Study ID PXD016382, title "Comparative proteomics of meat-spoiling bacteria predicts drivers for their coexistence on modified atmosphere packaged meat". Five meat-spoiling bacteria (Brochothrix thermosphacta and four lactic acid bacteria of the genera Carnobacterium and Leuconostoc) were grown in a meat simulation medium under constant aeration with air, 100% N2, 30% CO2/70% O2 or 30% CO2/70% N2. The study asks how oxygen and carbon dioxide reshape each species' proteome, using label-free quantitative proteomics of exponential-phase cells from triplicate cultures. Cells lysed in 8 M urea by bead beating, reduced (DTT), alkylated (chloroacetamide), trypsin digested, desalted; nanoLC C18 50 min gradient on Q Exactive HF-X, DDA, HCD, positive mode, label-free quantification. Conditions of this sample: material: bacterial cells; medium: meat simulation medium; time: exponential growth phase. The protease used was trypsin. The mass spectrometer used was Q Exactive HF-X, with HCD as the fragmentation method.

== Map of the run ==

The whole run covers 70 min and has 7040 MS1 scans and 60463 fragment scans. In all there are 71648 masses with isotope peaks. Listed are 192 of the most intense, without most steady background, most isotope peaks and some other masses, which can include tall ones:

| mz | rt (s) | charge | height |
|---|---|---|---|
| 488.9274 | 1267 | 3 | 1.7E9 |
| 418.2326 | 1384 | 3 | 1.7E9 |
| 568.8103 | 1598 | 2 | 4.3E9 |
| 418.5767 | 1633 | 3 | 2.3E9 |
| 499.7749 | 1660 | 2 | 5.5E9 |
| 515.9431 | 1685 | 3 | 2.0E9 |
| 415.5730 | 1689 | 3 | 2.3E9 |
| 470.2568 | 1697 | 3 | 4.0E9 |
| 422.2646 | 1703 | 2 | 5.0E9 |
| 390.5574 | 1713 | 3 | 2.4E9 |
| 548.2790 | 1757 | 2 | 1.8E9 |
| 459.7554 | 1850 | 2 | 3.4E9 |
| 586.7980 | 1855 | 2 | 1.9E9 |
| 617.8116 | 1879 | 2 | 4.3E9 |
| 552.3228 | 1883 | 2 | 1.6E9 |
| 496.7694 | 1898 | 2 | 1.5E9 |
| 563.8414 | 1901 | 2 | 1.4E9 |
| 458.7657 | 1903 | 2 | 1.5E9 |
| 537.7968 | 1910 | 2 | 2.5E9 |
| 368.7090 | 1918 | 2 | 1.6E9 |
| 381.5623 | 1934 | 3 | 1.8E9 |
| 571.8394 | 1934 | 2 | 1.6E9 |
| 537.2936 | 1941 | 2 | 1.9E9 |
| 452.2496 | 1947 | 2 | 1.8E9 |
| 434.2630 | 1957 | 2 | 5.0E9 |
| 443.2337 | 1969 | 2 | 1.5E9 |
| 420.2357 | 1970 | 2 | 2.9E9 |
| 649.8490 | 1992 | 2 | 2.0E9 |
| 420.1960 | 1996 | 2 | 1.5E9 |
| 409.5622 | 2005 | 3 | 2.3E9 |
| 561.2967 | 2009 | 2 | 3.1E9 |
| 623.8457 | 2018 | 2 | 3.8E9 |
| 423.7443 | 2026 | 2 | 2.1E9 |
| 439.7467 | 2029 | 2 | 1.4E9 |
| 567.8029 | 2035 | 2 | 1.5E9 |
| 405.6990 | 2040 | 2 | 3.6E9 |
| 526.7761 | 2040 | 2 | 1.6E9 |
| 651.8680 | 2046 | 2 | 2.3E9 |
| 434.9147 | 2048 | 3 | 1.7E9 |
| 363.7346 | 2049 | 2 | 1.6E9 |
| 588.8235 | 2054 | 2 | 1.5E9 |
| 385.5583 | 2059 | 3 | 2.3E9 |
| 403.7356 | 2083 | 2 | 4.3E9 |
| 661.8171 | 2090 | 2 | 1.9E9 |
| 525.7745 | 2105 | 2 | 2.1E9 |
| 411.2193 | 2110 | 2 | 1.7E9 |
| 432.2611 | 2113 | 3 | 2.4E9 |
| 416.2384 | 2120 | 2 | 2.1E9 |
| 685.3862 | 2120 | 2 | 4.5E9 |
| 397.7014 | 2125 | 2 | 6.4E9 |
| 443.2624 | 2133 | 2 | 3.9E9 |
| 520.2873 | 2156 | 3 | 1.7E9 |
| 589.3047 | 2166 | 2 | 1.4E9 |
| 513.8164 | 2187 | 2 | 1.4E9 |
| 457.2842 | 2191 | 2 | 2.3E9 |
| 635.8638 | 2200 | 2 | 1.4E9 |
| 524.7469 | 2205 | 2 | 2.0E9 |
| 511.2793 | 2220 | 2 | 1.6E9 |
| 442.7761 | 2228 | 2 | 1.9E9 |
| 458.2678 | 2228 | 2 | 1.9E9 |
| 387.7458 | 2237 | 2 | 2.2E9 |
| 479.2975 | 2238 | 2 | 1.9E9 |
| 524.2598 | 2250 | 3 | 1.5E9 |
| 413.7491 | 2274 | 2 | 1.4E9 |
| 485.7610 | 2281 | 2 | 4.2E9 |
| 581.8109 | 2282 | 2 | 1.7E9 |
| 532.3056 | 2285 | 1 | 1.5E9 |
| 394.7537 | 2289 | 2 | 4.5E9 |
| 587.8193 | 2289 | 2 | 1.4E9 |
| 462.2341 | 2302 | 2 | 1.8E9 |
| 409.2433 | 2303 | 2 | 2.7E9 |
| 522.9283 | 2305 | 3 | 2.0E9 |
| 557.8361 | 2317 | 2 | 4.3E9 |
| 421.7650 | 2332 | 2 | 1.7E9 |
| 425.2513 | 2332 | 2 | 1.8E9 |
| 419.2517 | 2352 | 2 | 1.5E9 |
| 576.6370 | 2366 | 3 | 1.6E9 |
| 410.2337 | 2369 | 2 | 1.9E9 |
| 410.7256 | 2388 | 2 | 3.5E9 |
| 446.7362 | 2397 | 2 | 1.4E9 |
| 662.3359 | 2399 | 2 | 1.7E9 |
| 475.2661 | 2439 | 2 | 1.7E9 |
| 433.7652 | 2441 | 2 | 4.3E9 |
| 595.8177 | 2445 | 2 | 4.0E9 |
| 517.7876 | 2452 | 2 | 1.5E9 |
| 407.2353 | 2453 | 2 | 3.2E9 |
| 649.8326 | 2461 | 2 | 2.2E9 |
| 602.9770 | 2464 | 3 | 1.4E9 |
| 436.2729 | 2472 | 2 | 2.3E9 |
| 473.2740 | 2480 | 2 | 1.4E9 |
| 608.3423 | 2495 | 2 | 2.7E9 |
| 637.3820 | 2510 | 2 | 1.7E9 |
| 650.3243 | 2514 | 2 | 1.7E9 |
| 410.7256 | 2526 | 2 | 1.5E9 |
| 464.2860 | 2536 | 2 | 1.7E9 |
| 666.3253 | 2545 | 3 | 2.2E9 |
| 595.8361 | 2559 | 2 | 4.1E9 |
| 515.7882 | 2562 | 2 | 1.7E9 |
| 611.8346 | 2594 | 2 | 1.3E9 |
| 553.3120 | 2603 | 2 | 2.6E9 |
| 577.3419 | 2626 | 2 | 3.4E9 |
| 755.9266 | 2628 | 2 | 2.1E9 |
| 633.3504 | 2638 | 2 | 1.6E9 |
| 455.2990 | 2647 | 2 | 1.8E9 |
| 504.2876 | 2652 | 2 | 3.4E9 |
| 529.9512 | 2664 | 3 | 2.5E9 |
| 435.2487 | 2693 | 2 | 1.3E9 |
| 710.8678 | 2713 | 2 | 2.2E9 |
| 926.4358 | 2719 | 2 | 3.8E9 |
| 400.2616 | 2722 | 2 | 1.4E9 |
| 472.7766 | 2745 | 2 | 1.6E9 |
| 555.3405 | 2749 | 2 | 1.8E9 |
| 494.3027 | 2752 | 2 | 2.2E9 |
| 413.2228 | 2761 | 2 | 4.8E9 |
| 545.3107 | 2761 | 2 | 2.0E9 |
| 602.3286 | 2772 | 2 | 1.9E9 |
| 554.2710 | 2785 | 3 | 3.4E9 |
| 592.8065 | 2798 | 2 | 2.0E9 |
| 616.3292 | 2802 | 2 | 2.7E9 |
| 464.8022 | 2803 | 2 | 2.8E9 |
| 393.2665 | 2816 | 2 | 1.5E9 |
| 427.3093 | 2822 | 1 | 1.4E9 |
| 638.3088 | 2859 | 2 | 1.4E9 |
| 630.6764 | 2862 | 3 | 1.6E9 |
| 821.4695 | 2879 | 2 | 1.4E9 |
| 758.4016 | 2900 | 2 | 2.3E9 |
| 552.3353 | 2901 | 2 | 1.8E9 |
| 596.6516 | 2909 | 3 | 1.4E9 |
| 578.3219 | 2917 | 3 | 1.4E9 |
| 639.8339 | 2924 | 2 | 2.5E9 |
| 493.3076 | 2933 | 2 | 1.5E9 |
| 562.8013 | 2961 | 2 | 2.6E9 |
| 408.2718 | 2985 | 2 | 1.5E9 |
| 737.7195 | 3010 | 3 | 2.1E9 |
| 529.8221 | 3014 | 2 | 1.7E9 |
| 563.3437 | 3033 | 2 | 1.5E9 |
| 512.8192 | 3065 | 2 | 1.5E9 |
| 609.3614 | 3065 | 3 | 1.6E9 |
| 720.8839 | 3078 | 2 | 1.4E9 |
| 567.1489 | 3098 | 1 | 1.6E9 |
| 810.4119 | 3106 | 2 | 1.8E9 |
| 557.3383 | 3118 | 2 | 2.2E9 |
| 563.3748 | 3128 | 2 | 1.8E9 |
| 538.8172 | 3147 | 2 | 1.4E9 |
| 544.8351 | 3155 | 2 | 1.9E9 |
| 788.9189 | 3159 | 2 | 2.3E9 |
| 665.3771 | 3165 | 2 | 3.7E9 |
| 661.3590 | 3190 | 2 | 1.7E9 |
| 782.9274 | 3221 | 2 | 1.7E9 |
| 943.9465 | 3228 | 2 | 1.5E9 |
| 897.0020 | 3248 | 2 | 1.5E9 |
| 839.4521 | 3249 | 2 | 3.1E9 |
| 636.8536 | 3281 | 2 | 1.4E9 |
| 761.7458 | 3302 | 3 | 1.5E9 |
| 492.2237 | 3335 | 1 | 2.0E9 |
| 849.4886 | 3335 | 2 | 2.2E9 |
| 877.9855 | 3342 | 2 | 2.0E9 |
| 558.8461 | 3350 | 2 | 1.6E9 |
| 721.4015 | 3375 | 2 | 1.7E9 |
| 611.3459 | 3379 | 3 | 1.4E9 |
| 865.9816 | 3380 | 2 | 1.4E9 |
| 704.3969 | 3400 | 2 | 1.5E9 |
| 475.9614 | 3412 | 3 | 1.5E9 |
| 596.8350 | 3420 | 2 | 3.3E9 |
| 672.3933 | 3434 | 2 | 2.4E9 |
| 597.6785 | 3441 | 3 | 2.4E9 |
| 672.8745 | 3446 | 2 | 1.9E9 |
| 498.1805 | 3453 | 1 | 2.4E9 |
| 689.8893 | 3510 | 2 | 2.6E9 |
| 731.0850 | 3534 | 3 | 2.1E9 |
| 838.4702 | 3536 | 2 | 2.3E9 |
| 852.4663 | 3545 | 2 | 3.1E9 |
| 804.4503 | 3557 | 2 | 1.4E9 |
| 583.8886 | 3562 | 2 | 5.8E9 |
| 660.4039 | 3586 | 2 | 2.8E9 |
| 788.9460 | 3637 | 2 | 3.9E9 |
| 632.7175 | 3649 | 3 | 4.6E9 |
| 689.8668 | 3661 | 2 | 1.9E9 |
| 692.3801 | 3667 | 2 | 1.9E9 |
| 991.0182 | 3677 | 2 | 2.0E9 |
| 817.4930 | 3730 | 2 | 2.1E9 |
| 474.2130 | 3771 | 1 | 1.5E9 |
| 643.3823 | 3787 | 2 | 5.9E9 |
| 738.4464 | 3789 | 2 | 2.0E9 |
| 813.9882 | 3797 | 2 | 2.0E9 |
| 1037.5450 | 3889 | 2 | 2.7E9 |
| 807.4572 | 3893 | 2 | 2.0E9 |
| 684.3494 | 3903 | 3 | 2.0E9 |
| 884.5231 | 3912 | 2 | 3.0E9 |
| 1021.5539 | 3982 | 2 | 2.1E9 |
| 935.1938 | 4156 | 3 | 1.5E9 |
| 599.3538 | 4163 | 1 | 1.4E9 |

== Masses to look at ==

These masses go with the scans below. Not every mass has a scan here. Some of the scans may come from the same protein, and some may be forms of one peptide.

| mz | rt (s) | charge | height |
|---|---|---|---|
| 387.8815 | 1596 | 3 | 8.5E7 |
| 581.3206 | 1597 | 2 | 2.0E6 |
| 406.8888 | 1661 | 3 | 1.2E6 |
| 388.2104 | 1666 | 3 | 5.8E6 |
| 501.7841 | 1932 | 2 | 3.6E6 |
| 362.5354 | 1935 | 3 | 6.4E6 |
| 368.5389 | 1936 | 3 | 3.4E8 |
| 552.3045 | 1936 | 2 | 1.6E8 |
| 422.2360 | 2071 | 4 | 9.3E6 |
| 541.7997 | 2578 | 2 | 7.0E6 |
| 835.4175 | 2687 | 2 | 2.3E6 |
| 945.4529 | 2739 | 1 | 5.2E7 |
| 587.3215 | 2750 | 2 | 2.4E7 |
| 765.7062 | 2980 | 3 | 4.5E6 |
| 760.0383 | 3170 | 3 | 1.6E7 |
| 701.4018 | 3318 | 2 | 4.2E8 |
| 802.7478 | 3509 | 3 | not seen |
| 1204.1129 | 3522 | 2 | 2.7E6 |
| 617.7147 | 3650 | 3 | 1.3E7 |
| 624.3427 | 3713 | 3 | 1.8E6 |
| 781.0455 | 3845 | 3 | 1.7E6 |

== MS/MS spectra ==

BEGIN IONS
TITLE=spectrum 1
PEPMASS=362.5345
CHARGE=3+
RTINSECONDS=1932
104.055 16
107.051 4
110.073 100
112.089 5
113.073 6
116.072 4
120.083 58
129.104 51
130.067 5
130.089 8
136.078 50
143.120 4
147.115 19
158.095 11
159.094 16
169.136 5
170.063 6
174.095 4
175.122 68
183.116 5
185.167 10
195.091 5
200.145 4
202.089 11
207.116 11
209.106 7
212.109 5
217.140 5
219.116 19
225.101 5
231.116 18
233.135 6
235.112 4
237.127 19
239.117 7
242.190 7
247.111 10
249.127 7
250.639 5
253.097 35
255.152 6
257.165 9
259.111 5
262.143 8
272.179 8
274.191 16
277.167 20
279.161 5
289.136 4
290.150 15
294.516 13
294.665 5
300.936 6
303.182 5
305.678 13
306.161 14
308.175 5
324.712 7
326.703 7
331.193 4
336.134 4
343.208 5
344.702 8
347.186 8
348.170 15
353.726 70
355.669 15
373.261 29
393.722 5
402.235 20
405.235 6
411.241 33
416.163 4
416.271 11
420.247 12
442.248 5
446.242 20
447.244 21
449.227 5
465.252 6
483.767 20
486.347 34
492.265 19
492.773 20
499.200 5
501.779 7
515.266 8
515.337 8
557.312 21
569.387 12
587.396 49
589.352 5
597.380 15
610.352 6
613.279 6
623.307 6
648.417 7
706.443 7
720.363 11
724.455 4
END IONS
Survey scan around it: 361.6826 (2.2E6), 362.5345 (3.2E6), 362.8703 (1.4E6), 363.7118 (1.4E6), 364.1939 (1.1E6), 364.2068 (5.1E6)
Fragment assignments: no ion series assigned
ID: unknown

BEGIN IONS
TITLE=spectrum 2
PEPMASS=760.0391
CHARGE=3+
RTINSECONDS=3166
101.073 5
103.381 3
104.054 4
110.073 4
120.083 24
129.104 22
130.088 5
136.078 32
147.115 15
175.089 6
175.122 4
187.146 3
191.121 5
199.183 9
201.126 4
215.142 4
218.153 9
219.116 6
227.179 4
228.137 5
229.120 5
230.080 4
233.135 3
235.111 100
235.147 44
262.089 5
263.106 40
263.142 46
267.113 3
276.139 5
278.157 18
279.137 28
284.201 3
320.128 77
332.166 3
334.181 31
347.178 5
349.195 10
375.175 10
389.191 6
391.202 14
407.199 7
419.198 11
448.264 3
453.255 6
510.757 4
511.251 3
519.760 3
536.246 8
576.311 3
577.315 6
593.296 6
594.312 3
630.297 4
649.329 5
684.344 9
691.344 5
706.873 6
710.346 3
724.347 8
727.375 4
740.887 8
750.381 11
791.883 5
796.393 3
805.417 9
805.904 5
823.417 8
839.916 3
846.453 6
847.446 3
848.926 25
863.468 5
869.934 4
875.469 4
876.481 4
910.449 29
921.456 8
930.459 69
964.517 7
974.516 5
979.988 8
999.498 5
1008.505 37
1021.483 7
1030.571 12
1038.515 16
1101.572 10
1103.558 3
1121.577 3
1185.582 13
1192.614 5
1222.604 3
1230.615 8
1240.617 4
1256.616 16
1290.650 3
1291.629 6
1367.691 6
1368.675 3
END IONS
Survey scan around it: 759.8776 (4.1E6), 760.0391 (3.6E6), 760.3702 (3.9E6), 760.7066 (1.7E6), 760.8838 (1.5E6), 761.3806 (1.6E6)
Fragment assignments:
147.115 → y1 +K
278.157 → y2 +M
407.199 → y3 +E
536.246 → y4 +E
649.329 → y5 +L
750.381 → y6 +T
863.468 → y7 +I
964.517 → y8 +T
1101.572 → y9 +H
1230.615 → y10 +E
1367.691 → y11 +H
684.344 → y11²⁺
740.887 → y12²⁺ +L
805.417 → y13²⁺ +E
848.926 → y14²⁺ +S
930.459 → y15²⁺ +Y
979.988 → y16²⁺ +V
1008.505 → y17²⁺ +G
263.106 → b2 +DF
320.128 → b3 +G
419.198 → b4 +V
129.104 → y1-H2O
130.088 → y1-NH3
389.191 → y3-H2O
839.916 → y14-H2O²⁺
921.456 → y15-H2O²⁺
999.498 → y17-H2O²⁺
235.111 → a2
391.202 → a4
187.146 → TI-CO internal
215.142 → TI internal
267.113 → HE internal
453.255 → HTIT internal
104.054 → Imm-M
110.073 → Imm-H
120.083 → Imm-F
136.078 → Imm-Y
ID: DFGVYSELHEHTITLEEMK, probability 99%
Another precursor seems to contribute: VYAFQSVM(ox)EVMAK (2+), giving y2 218.153, b2 263.142, b3 334.181, y3 349.195, y4 448.264, y6 724.347, y7 823.417, y8 910.449, y9 1038.515, y10 1185.582, y11 1256.616

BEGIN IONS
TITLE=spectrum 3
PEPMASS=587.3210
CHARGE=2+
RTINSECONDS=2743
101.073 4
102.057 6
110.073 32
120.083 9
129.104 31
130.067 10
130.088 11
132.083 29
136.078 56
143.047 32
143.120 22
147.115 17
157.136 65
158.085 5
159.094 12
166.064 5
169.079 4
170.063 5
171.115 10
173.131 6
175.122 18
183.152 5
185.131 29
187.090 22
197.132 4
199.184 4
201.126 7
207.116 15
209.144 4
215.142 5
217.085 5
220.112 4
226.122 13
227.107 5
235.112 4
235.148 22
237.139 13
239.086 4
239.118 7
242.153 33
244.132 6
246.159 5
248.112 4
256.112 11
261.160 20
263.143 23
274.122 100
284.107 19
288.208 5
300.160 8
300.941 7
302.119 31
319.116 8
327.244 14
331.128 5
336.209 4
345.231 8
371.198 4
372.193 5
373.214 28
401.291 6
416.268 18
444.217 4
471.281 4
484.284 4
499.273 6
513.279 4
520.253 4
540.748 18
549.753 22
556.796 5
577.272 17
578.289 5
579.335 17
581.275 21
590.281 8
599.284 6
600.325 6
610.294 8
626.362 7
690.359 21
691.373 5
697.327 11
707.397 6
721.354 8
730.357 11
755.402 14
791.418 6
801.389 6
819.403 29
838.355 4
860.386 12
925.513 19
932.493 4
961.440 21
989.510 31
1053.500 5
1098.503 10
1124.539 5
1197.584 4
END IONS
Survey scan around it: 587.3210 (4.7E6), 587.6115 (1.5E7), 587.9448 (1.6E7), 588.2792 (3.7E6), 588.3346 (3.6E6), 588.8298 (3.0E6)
Fragment assignments:
147.115 → y1 +K
373.214 → y3 +PE
520.253 → y4 +M(ox)
577.272 → y5 +G
690.359 → y6 +L
819.403 → y7 +E
932.493 → y8 +I
989.510 → y9 +G
185.131 → b2 +AL
242.153 → b3 +G
484.284 → b5 +IE
129.104 → y1-H2O
130.088 → y1-NH3
626.362 → y6-CH4SO
755.402 → y7-CH4SO
801.389 → y7-H2O
925.513 → y9-CH4SO
157.136 → a2
300.160 → GIE internal
102.057 → Imm-E
ID: ALGIELGM(ox)PEK, probability 99%
Another precursor seems to contribute: DWYVVHTYSGYENK (3+), giving y2 261.160, b2 302.119, y5 610.294, y6 697.327, y7 860.386, y8 961.440, y9 1098.503

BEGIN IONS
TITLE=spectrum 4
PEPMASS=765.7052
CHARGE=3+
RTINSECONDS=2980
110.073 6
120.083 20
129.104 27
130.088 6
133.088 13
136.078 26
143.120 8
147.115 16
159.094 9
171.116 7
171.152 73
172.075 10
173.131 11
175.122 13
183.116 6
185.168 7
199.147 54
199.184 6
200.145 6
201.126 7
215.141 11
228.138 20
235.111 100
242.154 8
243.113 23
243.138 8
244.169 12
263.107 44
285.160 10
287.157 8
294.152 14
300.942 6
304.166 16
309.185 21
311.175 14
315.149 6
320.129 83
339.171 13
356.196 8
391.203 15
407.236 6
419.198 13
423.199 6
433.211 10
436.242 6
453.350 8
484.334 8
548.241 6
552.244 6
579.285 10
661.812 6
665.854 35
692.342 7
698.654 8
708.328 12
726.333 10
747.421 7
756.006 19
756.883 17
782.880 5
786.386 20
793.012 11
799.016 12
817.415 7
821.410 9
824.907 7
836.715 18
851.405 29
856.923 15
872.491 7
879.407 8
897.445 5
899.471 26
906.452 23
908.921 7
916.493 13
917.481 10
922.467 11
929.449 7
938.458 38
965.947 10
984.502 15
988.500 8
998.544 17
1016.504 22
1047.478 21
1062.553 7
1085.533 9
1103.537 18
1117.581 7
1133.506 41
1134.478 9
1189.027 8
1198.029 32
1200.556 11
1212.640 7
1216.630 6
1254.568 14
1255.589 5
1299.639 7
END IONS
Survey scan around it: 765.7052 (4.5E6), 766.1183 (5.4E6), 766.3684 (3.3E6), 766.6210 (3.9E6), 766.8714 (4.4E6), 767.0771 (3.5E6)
Fragment assignments:
147.115 → y1 +K
294.152 → y2 +M(ox)
423.199 → y3 +E
552.244 → y4 +E
1117.581 → y9
692.342 → y11²⁺ +HE
856.923 → y14²⁺ +SEL
938.458 → y15²⁺ +Y
1016.504 → y17²⁺ +GV
263.107 → b2 +DF
320.129 → b3 +G
419.198 → b4 +V
708.328 → b12²⁺
129.104 → y1-H2O
130.088 → y1-NH3
906.452 → y15-CH4SO²⁺
929.449 → y15-H2O²⁺
984.502 → y17-CH4SO²⁺
235.111 → a2
391.203 → a4
110.073 → Imm-H
120.083 → Imm-F
136.078 → Imm-Y
ID: DFGVYSELHEHTITLEEM(ox)K selected as M+1, probability 99%

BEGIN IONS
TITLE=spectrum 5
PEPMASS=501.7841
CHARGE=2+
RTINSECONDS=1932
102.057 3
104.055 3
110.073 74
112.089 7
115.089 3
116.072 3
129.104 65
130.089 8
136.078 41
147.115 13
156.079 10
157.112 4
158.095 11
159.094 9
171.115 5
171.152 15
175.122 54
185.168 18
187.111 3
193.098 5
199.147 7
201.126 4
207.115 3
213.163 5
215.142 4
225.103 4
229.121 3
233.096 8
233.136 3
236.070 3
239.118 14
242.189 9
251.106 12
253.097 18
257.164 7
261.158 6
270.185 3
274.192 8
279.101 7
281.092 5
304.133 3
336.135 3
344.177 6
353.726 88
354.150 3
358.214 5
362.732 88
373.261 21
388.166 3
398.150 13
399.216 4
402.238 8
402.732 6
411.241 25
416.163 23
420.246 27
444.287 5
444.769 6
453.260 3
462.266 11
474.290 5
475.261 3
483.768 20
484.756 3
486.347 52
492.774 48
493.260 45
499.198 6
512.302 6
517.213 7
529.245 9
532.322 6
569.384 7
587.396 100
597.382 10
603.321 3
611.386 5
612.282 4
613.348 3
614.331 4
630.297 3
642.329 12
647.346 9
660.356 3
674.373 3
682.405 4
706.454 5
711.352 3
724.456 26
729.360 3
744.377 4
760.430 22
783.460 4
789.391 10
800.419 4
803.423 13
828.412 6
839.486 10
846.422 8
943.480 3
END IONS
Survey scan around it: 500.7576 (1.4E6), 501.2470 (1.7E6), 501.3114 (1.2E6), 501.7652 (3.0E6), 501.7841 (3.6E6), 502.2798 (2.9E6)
Fragment assignments:
175.122 → y1 +R
274.192 → y2 +V
373.261 → y3 +V
486.347 → y4 +I
587.396 → y5 +T
724.456 → y6 +H
362.732 → y6²⁺
839.486 → y7 +D
420.246 → y7²⁺
279.101 → b2 +YD
416.163 → b3 +H
517.213 → b4 +T
630.297 → b5 +I
729.360 → b6 +V
157.112 → y1-H2O
158.095 → y1-NH3
257.164 → y2-NH3
569.384 → y5-H2O
353.726 → y6-H2O²⁺
411.241 → y7-H2O²⁺
398.150 → b3-H2O
499.198 → b4-H2O
612.282 → b5-H2O
711.352 → b6-H2O
251.106 → a2
388.166 → a3
492.774 → precursor-H2O²⁺
171.152 → VV-CO internal
185.168 → IV-CO internal
199.147 → VV internal
213.163 → IV internal
215.142 → TI internal
225.103 → DH-CO internal
239.118 → HT internal
253.097 → DH internal
110.073 → Imm-H
112.089 → Imm-R-NH3
136.078 → Imm-Y
ID: YDHTIVVR, probability 90%

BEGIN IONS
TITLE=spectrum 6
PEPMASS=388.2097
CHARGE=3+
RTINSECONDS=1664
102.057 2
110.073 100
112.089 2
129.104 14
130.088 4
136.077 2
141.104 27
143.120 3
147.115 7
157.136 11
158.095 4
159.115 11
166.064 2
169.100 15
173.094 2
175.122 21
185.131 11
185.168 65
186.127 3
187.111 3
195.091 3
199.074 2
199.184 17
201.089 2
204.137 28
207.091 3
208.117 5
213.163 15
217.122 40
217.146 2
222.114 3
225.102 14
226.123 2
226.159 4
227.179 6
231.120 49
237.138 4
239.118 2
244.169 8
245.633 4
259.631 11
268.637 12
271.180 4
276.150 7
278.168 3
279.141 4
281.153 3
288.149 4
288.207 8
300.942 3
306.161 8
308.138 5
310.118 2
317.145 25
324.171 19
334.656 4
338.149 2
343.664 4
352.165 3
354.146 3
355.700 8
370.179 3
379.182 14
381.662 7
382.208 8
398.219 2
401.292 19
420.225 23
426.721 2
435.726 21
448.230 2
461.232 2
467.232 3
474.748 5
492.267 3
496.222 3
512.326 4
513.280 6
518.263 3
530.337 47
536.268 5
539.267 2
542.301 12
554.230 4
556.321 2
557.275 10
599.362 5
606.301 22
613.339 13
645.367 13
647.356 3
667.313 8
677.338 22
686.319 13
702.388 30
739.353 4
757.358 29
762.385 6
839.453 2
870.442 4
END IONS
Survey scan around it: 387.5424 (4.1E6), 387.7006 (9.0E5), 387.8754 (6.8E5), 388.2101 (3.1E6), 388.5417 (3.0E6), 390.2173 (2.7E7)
Fragment assignments:
175.122 → y1 +R
288.207 → y2 +L
401.292 → y3 +L
530.337 → y4 +E
645.367 → y5 +N(deam)
702.388 → y6 +G
839.453 → y7 +H
420.225 → y7²⁺
513.280 → y9²⁺ +SV
225.102 → b2 +HS
324.171 → b3 +V
461.232 → b4 +H
231.120 → b4²⁺
259.631 → b5²⁺ +G
317.145 → b6²⁺ +N(deam)
158.095 → y1-NH3
271.180 → y2-NH3
512.326 → y4-H2O
207.091 → b2-H2O
306.161 → b3-H2O
222.114 → b4-H2O²⁺
308.138 → b6-H2O²⁺
382.208 → precursor-H2O³⁺
159.115 → SV-CO internal
169.100 → SV-H2O internal
187.111 → SV internal
195.091 → HG internal
199.184 → LL-CO internal
227.179 → LL internal
237.138 → VH internal
310.118 → HGN(deam) internal
102.057 → Imm-E
110.073 → Imm-H
112.089 → Imm-R-NH3
ID: HSVHGN(deam)ELLR, probability 99%

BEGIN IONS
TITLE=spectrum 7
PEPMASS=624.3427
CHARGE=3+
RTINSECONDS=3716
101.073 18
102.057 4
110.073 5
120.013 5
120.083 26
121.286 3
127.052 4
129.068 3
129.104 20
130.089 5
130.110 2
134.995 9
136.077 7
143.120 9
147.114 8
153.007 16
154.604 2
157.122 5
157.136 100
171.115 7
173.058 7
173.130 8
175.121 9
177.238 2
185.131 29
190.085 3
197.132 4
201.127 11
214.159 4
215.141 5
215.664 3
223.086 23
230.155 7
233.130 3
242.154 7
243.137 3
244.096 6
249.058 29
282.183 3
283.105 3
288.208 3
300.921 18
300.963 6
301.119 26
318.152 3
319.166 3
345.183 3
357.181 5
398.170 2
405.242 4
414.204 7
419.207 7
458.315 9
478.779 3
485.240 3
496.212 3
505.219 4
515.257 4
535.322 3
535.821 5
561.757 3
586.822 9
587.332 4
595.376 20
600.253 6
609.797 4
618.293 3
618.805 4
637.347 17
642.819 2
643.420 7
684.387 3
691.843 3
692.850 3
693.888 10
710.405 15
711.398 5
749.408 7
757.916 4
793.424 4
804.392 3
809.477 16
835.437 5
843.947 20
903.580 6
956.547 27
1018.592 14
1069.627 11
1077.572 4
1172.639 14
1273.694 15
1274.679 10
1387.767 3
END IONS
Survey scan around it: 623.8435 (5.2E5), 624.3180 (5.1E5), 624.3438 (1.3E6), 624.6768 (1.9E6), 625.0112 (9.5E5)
Fragment assignments:
175.121 → y1 +R
288.208 → y2 +L
458.315 → y4 +GL
595.376 → y5 +H
710.405 → y6 +D
809.477 → y7 +V
405.242 → y7²⁺
956.547 → y8 +F
478.779 → y8²⁺
1069.627 → y9 +I
535.322 → y9²⁺
1172.639 → y10 +C
586.822 → y10²⁺
1273.694 → y11 +T
637.347 → y11²⁺
693.888 → y12²⁺ +L
757.916 → y13²⁺ +Q
843.947 → y15²⁺ +GD
185.131 → b2 +AI
242.154 → b3 +G
357.181 → b4 +D
485.240 → b5 +Q
749.408 → y13-NH3²⁺
835.437 → y15-NH3²⁺
157.136 → a2
214.159 → a3
143.120 → IG-CO internal
171.115 → IG internal
173.058 → GD internal
197.132 → LT-H2O internal
215.141 → LT internal
244.096 → DQ internal
301.119 → GDQ internal
318.152 → LTC internal
414.204 → IGDQ internal
101.073 → Imm-Q
110.073 → Imm-H
120.083 → Imm-F
ID: AIGDQLTCIFVDHGLLR, probability 99%

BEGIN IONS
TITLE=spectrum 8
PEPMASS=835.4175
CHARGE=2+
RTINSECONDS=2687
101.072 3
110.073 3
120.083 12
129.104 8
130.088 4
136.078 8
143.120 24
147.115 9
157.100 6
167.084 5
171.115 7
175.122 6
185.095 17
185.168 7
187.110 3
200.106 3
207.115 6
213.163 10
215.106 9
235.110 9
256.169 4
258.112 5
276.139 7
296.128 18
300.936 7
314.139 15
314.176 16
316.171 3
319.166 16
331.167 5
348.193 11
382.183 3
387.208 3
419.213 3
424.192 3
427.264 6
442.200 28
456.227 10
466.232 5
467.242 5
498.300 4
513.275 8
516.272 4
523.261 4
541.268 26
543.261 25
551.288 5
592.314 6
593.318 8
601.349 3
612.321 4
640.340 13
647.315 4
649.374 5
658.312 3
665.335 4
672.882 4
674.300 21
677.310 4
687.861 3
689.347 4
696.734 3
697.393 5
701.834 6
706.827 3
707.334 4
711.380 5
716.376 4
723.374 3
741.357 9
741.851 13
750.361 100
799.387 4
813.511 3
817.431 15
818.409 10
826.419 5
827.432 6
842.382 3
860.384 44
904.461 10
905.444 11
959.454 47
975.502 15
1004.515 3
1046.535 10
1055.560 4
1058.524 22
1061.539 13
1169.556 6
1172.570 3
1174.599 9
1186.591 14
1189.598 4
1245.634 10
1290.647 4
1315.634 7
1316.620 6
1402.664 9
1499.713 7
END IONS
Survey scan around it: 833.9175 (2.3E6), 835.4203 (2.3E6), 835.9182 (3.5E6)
Fragment assignments:
147.115 → y1 +K
319.166 → y3 +GD
456.227 → y4 +H
543.261 → y5 +S
674.300 → y6 +M
860.384 → y7 +W
959.454 → y8 +V
1058.524 → y9 +V
1186.591 → y10 +Q
1315.634 → y11 +E
658.312 → y11²⁺
1402.664 → y12 +S
701.834 → y12²⁺
1499.713 → y13 +P
750.361 → y13²⁺
171.115 → b2 +GL
711.380 → b7
129.104 → y1-H2O
130.088 → y1-NH3
1169.556 → y10-NH3
741.357 → y13-H2O²⁺
741.851 → y13-NH3²⁺
466.232 → b5-H2O
143.120 → a2
157.100 → PS-CO internal
167.084 → PS-H2O internal
185.095 → PS internal
258.112 → EQ internal
296.128 → PSE-H2O internal
314.139 → PSE internal
442.200 → PSEQ internal
516.272 → VVWM internal
541.268 → PSEQV internal
640.340 → PSEQVV internal
101.072 → Imm-Q
110.073 → Imm-H
ID: GLPSEQVVWMSHGDK, probability 99%
Another precursor seems to contribute: SFFTQGVSENNISNK (2+), giving b2 235.110, y3 348.193, b3 382.183, y7 818.409, y8 905.444, y9 1004.515, y10 1061.539, y11 1189.598, y12 1290.647

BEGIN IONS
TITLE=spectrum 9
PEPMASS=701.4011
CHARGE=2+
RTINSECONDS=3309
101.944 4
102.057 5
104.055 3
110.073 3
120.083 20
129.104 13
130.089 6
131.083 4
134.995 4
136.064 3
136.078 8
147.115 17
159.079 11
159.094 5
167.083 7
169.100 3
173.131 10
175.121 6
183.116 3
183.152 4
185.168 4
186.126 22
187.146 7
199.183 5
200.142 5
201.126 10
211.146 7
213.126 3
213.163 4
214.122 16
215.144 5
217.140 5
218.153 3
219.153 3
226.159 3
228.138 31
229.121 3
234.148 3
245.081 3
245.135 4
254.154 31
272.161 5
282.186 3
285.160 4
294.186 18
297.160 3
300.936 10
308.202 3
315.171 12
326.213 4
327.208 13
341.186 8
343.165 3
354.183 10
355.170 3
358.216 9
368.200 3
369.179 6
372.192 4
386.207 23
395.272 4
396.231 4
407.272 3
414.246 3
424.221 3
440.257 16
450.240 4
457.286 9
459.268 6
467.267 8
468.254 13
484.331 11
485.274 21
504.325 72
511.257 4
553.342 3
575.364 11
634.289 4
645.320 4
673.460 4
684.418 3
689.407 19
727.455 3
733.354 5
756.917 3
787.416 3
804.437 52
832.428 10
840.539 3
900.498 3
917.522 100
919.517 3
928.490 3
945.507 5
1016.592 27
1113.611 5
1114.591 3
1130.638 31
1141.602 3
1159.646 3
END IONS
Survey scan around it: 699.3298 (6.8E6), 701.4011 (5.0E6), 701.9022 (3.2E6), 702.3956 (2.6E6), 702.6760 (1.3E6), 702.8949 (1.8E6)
Fragment assignments:
147.115 → y1 +K
294.186 → y2 +F
407.272 → y3 +L
504.325 → y4 +P
575.364 → y5 +A
689.407 → y6 +N
804.437 → y7 +D
917.522 → y8 +I
459.268 → y8²⁺
1016.592 → y9 +V
1130.638 → y10 +N
159.079 → b2 +AS
272.161 → b3 +I
386.207 → b4 +N
485.274 → b5 +V
129.104 → y1-H2O
130.089 → y1-NH3
787.416 → y7-NH3
900.498 → y8-NH3
1113.611 → y10-NH3
254.154 → b3-H2O
368.200 → b4-H2O
369.179 → b4-NH3
467.267 → b5-H2O
468.254 → b5-NH3
131.083 → a2
358.216 → a4
457.286 → a5
169.100 → AP internal
173.131 → SI-CO internal
183.116 → SI-H2O internal
183.152 → PL-CO internal
185.168 → VI-CO internal
186.126 → NV-CO internal
200.142 → IN-CO internal
201.126 → SI internal
211.146 → PL internal
213.163 → VI internal
214.122 → NV internal
228.138 → IN internal
229.121 → ID internal
282.186 → APL internal
297.160 → SIN-H2O internal
315.171 → SIN internal
327.208 → INV internal
343.165 → IDN internal
396.231 → NAPL internal
120.083 → Imm-F
ID: ASINVIDNAPLFK, probability 99%

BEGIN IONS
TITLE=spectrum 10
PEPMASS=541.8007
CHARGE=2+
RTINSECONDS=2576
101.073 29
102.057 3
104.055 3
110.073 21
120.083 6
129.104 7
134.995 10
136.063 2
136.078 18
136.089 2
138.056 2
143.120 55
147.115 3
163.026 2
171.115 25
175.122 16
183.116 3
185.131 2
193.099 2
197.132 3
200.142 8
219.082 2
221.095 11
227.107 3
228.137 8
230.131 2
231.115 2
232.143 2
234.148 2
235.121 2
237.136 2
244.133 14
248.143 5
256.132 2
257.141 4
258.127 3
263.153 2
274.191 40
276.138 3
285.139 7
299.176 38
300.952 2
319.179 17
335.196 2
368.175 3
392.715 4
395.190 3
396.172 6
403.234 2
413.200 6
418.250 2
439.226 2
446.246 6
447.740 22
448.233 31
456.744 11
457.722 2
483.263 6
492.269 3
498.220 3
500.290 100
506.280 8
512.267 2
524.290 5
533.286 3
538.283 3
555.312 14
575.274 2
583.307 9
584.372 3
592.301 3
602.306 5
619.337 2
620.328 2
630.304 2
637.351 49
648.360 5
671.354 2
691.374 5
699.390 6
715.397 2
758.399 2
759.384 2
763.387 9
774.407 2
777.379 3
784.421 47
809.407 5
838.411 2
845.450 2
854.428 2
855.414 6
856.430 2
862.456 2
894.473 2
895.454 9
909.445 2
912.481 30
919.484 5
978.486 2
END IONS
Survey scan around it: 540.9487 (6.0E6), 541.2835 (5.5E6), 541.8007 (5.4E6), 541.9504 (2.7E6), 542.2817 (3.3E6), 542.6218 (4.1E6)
Fragment assignments:
175.122 → y1 +R
274.191 → y2 +V
403.234 → y3 +E
500.290 → y4 +P
637.351 → y5 +H
319.179 → y5²⁺
784.421 → y6 +F
392.715 → y6²⁺
912.481 → y7 +Q
456.744 → y7²⁺
506.280 → y8²⁺ +V
171.115 → b2 +AV
299.176 → b3 +Q
446.246 → b4 +F
583.307 → b5 +H
809.407 → b7 +PE
483.263 → y4-NH3
619.337 → y5-H2O
620.328 → y5-NH3
894.473 → y7-H2O
895.454 → y7-NH3
447.740 → y7-H2O²⁺
448.233 → y7-NH3²⁺
143.120 → a2
418.250 → a4
555.312 → a5
533.286 → precursor-NH3²⁺
200.142 → VQ-CO internal
227.107 → PE internal
228.137 → VQ internal
235.121 → HP internal
248.143 → QF-CO internal
276.138 → QF internal
285.139 → FH internal
413.200 → QFH internal
512.267 → VQFH internal
101.073 → Imm-Q
102.057 → Imm-E
110.073 → Imm-H
120.083 → Imm-F
ID: AVQFHPEVR, probability 99%

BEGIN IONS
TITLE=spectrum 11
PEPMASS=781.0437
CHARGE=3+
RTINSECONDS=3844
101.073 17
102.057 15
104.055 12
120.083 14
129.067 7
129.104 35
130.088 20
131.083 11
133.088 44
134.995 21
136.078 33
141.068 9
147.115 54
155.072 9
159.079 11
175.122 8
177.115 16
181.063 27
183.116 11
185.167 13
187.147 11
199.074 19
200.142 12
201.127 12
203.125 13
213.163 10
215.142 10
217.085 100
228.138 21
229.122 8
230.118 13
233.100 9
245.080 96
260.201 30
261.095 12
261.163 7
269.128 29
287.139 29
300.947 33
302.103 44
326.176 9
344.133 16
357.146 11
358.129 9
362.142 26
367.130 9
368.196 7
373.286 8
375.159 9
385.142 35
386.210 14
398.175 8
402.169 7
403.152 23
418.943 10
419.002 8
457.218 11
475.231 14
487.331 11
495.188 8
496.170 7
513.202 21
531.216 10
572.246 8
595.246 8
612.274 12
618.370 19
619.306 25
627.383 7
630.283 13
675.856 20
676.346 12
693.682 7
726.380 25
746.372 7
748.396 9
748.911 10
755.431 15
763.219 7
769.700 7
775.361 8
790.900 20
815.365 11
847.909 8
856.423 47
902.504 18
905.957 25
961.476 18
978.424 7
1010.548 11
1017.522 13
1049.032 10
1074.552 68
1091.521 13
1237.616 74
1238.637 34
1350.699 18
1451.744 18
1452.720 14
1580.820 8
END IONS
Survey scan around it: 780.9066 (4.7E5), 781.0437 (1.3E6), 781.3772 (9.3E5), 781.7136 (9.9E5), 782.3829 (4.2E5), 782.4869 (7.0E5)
Fragment assignments:
147.115 → y1 +K
260.201 → y2 +I
373.286 → y3 +I
187.147 → y3²⁺
487.331 → y4 +N
618.370 → y5 +M
755.431 → y6 +H
902.504 → y7 +F
1017.522 → y8 +D
1074.552 → y9 +G
1237.616 → y10 +Y
619.306 → y10²⁺
1350.699 → y11 +L
675.856 → y11²⁺
1451.744 → y12 +T
726.380 → y12²⁺
1580.820 → y13 +E
790.900 → y13²⁺
856.423 → y14²⁺ +M
905.957 → y15²⁺ +V
1049.032 → y18²⁺ +GTQ
245.080 → b2 +DE
302.103 → b3 +G
403.152 → b4 +T
531.216 → b5 +Q
630.283 → b6 +V
129.104 → y1-H2O
130.088 → y1-NH3
847.909 → y14-NH3²⁺
961.476 → y16-NH3²⁺
385.142 → b4-H2O
513.202 → b5-H2O
612.274 → b6-H2O
217.085 → a2
775.361 → precursor-NH3³⁺
131.083 → GT-CO internal
141.068 → GT-H2O internal
159.079 → GT internal
200.142 → QV-CO internal
215.142 → TL internal
228.138 → QV internal
230.118 → TQ internal
233.100 → ME-CO internal
261.095 → ME internal
269.128 → GTQ-H2O internal
287.139 → GTQ internal
344.133 → MET-H2O internal
362.142 → MET internal
386.210 → GTQV internal
475.231 → METL internal
101.073 → Imm-Q
102.057 → Imm-E
104.055 → Imm-M
120.083 → Imm-F
136.078 → Imm-Y
ID: DEGTQVMETLYGDFHMNIIK, probability 99%

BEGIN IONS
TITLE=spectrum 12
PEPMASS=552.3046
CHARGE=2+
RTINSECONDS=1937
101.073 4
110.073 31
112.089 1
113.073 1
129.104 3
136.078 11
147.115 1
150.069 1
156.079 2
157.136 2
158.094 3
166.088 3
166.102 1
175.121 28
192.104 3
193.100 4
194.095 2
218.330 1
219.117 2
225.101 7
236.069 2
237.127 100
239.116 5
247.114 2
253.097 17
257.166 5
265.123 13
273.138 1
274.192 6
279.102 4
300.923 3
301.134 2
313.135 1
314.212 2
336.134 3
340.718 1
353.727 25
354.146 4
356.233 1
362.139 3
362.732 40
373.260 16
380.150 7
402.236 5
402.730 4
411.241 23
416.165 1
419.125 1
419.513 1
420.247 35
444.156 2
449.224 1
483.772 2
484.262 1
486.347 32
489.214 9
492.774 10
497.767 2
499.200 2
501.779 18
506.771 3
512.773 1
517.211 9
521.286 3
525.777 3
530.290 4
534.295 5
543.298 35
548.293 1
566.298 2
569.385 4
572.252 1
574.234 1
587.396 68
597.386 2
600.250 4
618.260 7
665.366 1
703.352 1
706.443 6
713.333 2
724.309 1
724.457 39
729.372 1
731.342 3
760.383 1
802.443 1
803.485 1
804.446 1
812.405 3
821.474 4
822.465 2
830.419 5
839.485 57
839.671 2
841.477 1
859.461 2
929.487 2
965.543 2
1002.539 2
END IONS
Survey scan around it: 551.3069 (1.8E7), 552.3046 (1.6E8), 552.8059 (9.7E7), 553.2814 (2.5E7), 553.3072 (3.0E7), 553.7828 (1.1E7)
Compared with scan 5, this peptide measures about 101.04 Da heavier. Recurring here: that scan's y2, y3, y4, y5, y6, y6²⁺, y7 and y7²⁺. Moved by the same mass: scan 5's b2 to 380.150 (b3 here), b3 to 517.211 (b4 here), b4 to 618.260 (b5 here), b5 to 731.342 (b6 here), b6 to 830.419 (b7 here).
Fragment assignments:
175.121 → y1 +R
274.192 → y2 +V
373.260 → y3 +V
486.347 → y4 +I
587.396 → y5 +T
724.457 → y6 +H
362.732 → y6²⁺
839.485 → y7 +D
420.247 → y7²⁺
501.779 → y8²⁺ +Y
265.123 → b2 +TY
380.150 → b3 +D
517.211 → b4 +H
618.260 → b5 +T
731.342 → b6 +I
830.419 → b7 +V
929.487 → b8 +V
158.094 → y1-NH3
257.166 → y2-NH3
356.233 → y3-NH3
569.385 → y5-H2O
706.443 → y6-H2O
353.727 → y6-H2O²⁺
821.474 → y7-H2O
822.465 → y7-NH3
411.241 → y7-H2O²⁺
492.774 → y8-H2O²⁺
247.114 → b2-H2O
362.139 → b3-H2O
499.200 → b4-H2O
600.250 → b5-H2O
713.333 → b6-H2O
812.405 → b7-H2O
237.127 → a2
489.214 → a4
703.352 → a6
543.298 → precursor-H2O²⁺
225.101 → DH-CO internal
239.116 → HT internal
253.097 → DH internal
279.102 → YD internal
314.212 → TIV internal
336.134 → DHT-H2O internal
354.146 → DHT internal
416.165 → YDH internal
110.073 → Imm-H
112.089 → Imm-R-NH3
136.078 → Imm-Y
ID: TYDHTIVVR, probability 99%

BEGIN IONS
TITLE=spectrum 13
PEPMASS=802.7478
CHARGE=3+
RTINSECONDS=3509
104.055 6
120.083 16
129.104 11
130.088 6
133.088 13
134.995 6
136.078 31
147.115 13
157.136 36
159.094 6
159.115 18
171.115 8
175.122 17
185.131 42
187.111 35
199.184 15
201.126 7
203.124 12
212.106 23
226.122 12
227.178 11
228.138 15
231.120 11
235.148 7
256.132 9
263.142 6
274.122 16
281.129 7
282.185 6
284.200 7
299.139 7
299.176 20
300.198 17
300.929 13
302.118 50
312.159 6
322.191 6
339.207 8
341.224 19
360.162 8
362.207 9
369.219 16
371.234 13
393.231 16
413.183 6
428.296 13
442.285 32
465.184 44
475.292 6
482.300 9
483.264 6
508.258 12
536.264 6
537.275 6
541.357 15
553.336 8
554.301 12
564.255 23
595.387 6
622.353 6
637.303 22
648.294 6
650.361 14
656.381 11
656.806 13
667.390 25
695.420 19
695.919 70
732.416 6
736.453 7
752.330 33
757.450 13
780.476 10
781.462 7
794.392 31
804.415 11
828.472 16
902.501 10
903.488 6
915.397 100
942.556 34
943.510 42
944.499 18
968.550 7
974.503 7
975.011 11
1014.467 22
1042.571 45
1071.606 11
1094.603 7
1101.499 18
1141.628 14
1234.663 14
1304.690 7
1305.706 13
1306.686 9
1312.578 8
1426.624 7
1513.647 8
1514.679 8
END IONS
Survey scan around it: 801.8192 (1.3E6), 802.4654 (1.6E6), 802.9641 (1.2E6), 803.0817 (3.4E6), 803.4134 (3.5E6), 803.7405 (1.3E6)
Fragment assignments:
175.122 → y1 +R
322.191 → y2 +F
393.231 → y3 +A
508.258 → y4 +D
637.303 → y5 +E
752.330 → y6 +D
915.397 → y7 +Y
1014.467 → y8 +V
1101.499 → y9 +S
1312.578 → y11 +PN
656.806 → y11²⁺
1426.624 → y13 +GG
185.131 → b2 +AL
299.176 → b3 +N
554.301 → b6 +PTG
667.390 → b7 +I
780.476 → b8 +I
648.294 → y11-NH3²⁺
537.275 → b6-NH3
650.361 → b7-NH3
157.136 → a2
212.106 → GGP internal
256.132 → PTG internal
281.129 → PNS-H2O internal
284.200 → GII internal
299.139 → PNS internal
369.219 → PTGI internal
371.234 → ILSG internal
595.387 → PTGIIL internal
120.083 → Imm-F
136.078 → Imm-Y
ID: ALNPTGIILSGGPNSVYDEDAFR, probability 99%

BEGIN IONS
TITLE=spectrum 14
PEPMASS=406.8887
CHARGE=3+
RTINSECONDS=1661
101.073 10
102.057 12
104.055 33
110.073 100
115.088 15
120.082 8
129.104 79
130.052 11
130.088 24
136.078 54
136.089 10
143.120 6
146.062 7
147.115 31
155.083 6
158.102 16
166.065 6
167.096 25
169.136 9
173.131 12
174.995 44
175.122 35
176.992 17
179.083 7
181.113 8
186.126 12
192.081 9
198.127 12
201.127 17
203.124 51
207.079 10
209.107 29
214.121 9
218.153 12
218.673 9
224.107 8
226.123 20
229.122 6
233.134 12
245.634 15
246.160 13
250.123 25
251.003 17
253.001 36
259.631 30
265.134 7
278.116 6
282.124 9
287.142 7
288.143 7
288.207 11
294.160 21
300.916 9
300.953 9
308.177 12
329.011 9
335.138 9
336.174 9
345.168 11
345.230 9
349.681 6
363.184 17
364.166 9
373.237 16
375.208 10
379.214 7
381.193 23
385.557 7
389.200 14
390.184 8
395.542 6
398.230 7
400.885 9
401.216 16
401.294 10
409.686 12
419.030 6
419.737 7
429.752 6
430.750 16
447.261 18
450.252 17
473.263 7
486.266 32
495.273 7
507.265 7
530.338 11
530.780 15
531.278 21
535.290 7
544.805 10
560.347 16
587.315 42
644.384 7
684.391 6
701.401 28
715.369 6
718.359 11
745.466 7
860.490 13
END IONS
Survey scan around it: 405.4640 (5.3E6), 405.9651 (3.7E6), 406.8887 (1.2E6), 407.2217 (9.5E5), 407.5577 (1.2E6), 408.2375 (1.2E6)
Fragment assignments:
175.122 → y1 +R
288.207 → y2 +L
401.294 → y3 +L
530.338 → y4 +E
644.384 → y5 +N
701.401 → y6 +G
419.737 → y7²⁺ +H
282.124 → b2 +H(cam)S
381.193 → b3 +V
259.631 → b4²⁺ +H
288.143 → b5²⁺ +G
345.168 → b6²⁺ +N
409.686 → b7²⁺ +E
363.184 → b3-H2O
167.096 → a1
400.885 → precursor-H2O³⁺
401.216 → precursor-NH3³⁺
294.160 → VHG internal
102.057 → Imm-E
110.073 → Imm-H
ID: H(cam)SVHGNELLR, probability 45%; or (cam)-HSVHGNELLR, probability 25%
Too few site-determining ions to place the modification firmly.

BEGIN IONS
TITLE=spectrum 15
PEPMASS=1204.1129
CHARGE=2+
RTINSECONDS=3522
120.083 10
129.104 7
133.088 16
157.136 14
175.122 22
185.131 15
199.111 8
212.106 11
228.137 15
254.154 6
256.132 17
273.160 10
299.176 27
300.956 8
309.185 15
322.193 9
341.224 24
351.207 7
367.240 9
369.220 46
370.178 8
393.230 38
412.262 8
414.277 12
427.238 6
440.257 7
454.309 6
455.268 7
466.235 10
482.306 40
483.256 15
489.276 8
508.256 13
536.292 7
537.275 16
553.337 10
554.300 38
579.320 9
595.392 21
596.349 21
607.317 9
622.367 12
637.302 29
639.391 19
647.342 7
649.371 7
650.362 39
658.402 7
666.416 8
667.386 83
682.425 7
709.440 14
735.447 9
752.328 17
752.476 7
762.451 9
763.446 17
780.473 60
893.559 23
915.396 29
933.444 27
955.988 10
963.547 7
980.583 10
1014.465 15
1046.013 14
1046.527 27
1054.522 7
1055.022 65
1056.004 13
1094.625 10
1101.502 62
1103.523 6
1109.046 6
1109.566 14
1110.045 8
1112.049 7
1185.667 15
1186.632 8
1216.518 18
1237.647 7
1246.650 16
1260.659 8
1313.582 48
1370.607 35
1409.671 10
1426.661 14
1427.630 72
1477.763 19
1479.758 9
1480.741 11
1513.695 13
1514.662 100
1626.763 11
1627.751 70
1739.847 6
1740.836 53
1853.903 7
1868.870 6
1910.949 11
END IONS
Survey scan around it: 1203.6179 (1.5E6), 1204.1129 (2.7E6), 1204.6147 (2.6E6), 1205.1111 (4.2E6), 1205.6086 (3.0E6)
Compared with scan 13, this peptide measures about 0.99 Da heavier. Shared peaks include scan 13's y2, y3, y4, y5, y6, y7, y8 and y9. Moved by the same mass: that scan's y11 to 1313.582, y13 to 1427.630.
Fragment assignments:
175.122 → y1 +R
322.193 → y2 +F
393.230 → y3 +A
508.256 → y4 +D
637.302 → y5 +E
752.328 → y6 +D
915.396 → y7 +Y
1014.465 → y8 +V
1101.502 → y9 +S
1216.518 → y10 +N(deam)
1313.582 → y11 +P
1370.607 → y12 +G
1427.630 → y13 +G
1514.662 → y14 +S
1627.751 → y15 +L
1740.836 → y16 +I
1853.903 → y17 +I
1910.949 → y18 +G
1055.022 → y20²⁺ +PT
1112.049 → y21²⁺ +N
185.131 → b2 +AL
299.176 → b3 +N
554.300 → b6 +PTG
667.386 → b7 +I
780.473 → b8 +I
893.559 → b9 +L
980.583 → b10 +S
1094.625 → b12 +GG
1046.013 → y20-H2O²⁺
1103.523 → y21-NH3²⁺
536.292 → b6-H2O
537.275 → b6-NH3
649.371 → b7-H2O
650.362 → b7-NH3
762.451 → b8-H2O
763.446 → b8-NH3
157.136 → a2
639.391 → a7
752.476 → a8
199.111 → PT internal
212.106 → NP internal
228.137 → LN internal
256.132 → PTG internal
369.220 → PTGI internal
370.178 → NPTG internal
482.306 → PTGII internal
595.392 → PTGIIL internal
120.083 → Imm-F
ID: ALNPTGIILSGGPN(deam)SVYDEDAFR, probability 99%

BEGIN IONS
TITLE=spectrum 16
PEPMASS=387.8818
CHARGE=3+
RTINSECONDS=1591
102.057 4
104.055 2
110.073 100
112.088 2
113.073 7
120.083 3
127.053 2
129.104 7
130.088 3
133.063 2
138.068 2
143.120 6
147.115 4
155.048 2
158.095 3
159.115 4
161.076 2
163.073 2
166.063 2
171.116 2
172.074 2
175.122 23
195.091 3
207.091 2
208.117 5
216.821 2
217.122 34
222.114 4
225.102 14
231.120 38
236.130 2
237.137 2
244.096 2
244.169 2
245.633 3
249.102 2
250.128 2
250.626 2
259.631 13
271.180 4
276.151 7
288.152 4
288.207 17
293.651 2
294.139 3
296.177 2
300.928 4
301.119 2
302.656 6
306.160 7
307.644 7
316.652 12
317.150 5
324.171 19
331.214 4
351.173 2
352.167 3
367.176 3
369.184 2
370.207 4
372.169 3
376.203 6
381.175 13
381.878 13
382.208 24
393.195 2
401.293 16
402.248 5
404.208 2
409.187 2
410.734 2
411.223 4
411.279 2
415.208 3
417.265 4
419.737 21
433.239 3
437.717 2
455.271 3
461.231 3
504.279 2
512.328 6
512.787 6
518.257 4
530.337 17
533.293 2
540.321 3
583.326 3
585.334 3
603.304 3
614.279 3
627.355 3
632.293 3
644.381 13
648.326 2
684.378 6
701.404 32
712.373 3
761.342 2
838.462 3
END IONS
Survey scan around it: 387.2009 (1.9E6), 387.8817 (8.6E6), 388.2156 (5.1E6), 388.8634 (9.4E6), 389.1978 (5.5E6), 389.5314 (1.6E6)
Against scan 6, the neutral mass is about 0.98 Da lighter. Recurring here: scan 6's b3, b4, b4²⁺, b5²⁺, y1, y2, y3 and y4. Shifted by that mass, divided by the ion's charge: scan 6's b6²⁺ to 316.652, y5 to 644.381, y6 to 701.404, y7 to 838.462, y7²⁺ to 419.737.
Fragment assignments:
175.122 → y1 +R
288.207 → y2 +L
401.293 → y3 +L
530.337 → y4 +E
644.381 → y5 +N
701.404 → y6 +G
838.462 → y7 +H
419.737 → y7²⁺
512.787 → y9²⁺ +SV
225.102 → b2 +HS
324.171 → b3 +V
461.231 → b4 +H
231.120 → b4²⁺
518.257 → b5 +G
259.631 → b5²⁺
632.293 → b6 +N
316.652 → b6²⁺
761.342 → b7 +E
381.175 → b7²⁺
437.717 → b8²⁺ +L
158.095 → y1-NH3
271.180 → y2-NH3
512.328 → y4-H2O
627.355 → y5-NH3
684.378 → y6-NH3
410.734 → y7-H2O²⁺
411.223 → y7-NH3²⁺
504.279 → y9-NH3²⁺
207.091 → b2-H2O
306.160 → b3-H2O
222.114 → b4-H2O²⁺
250.626 → b5-H2O²⁺
307.644 → b6-H2O²⁺
372.169 → b7-H2O²⁺
296.177 → a3
433.239 → a4
381.878 → precursor-H2O³⁺
382.208 → precursor-NH3³⁺
172.074 → GN internal
195.091 → HG internal
237.137 → VH internal
244.096 → NE internal
301.119 → GNE internal
102.057 → Imm-E
110.073 → Imm-H
112.088 → Imm-R-NH3
ID: HSVHGNELLR, probability 99%

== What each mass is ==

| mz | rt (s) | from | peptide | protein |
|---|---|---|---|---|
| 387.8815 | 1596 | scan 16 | HSVHGNELLR | guaA |
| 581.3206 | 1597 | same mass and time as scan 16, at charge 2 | HSVHGNELLR | guaA |
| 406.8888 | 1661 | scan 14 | H(cam)SVHGNELLR (only a guess) | guaA, if the peptide is right |
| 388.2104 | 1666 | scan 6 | HSVHGN(deam)ELLR | guaA |
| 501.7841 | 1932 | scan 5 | YDHTIVVR | guaA |
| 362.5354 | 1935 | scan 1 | not assigned | - |
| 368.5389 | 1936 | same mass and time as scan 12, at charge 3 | TYDHTIVVR | guaA |
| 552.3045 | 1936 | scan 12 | TYDHTIVVR | guaA |
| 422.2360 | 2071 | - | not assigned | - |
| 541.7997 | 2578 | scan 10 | AVQFHPEVR | guaA |
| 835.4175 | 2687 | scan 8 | GLPSEQVVWMSHGDK | guaA |
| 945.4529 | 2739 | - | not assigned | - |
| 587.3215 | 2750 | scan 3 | ALGIELGM(ox)PEK | guaA |
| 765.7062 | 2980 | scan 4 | DFGVYSELHEHTITLEEM(ox)K selected as M+1 | guaA |
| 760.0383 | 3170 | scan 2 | DFGVYSELHEHTITLEEMK | guaA |
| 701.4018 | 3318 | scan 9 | ASINVIDNAPLFK | guaA |
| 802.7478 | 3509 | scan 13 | ALNPTGIILSGGPNSVYDEDAFR | guaA |
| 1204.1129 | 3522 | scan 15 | ALNPTGIILSGGPN(deam)SVYDEDAFR | guaA |
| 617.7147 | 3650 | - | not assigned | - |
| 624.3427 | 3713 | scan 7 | AIGDQLTCIFVDHGLLR | guaA |
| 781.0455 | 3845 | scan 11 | DEGTQVMETLYGDFHMNIIK | guaA |

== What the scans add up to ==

- Scans 2, 3, 4, 5, 6, 7, 8, 9, 10, 11, 12, 13, 15 and 16: 11 peptides of GMP synthase [glutamine-hydrolyzing] (guaA, A0A1D2LS55). These scans cover residues 26-67, 108-135, 166-184, 239-255, 257-276, 372-382 and 451-459 of its 511 residues. Scan 14 may belong here too.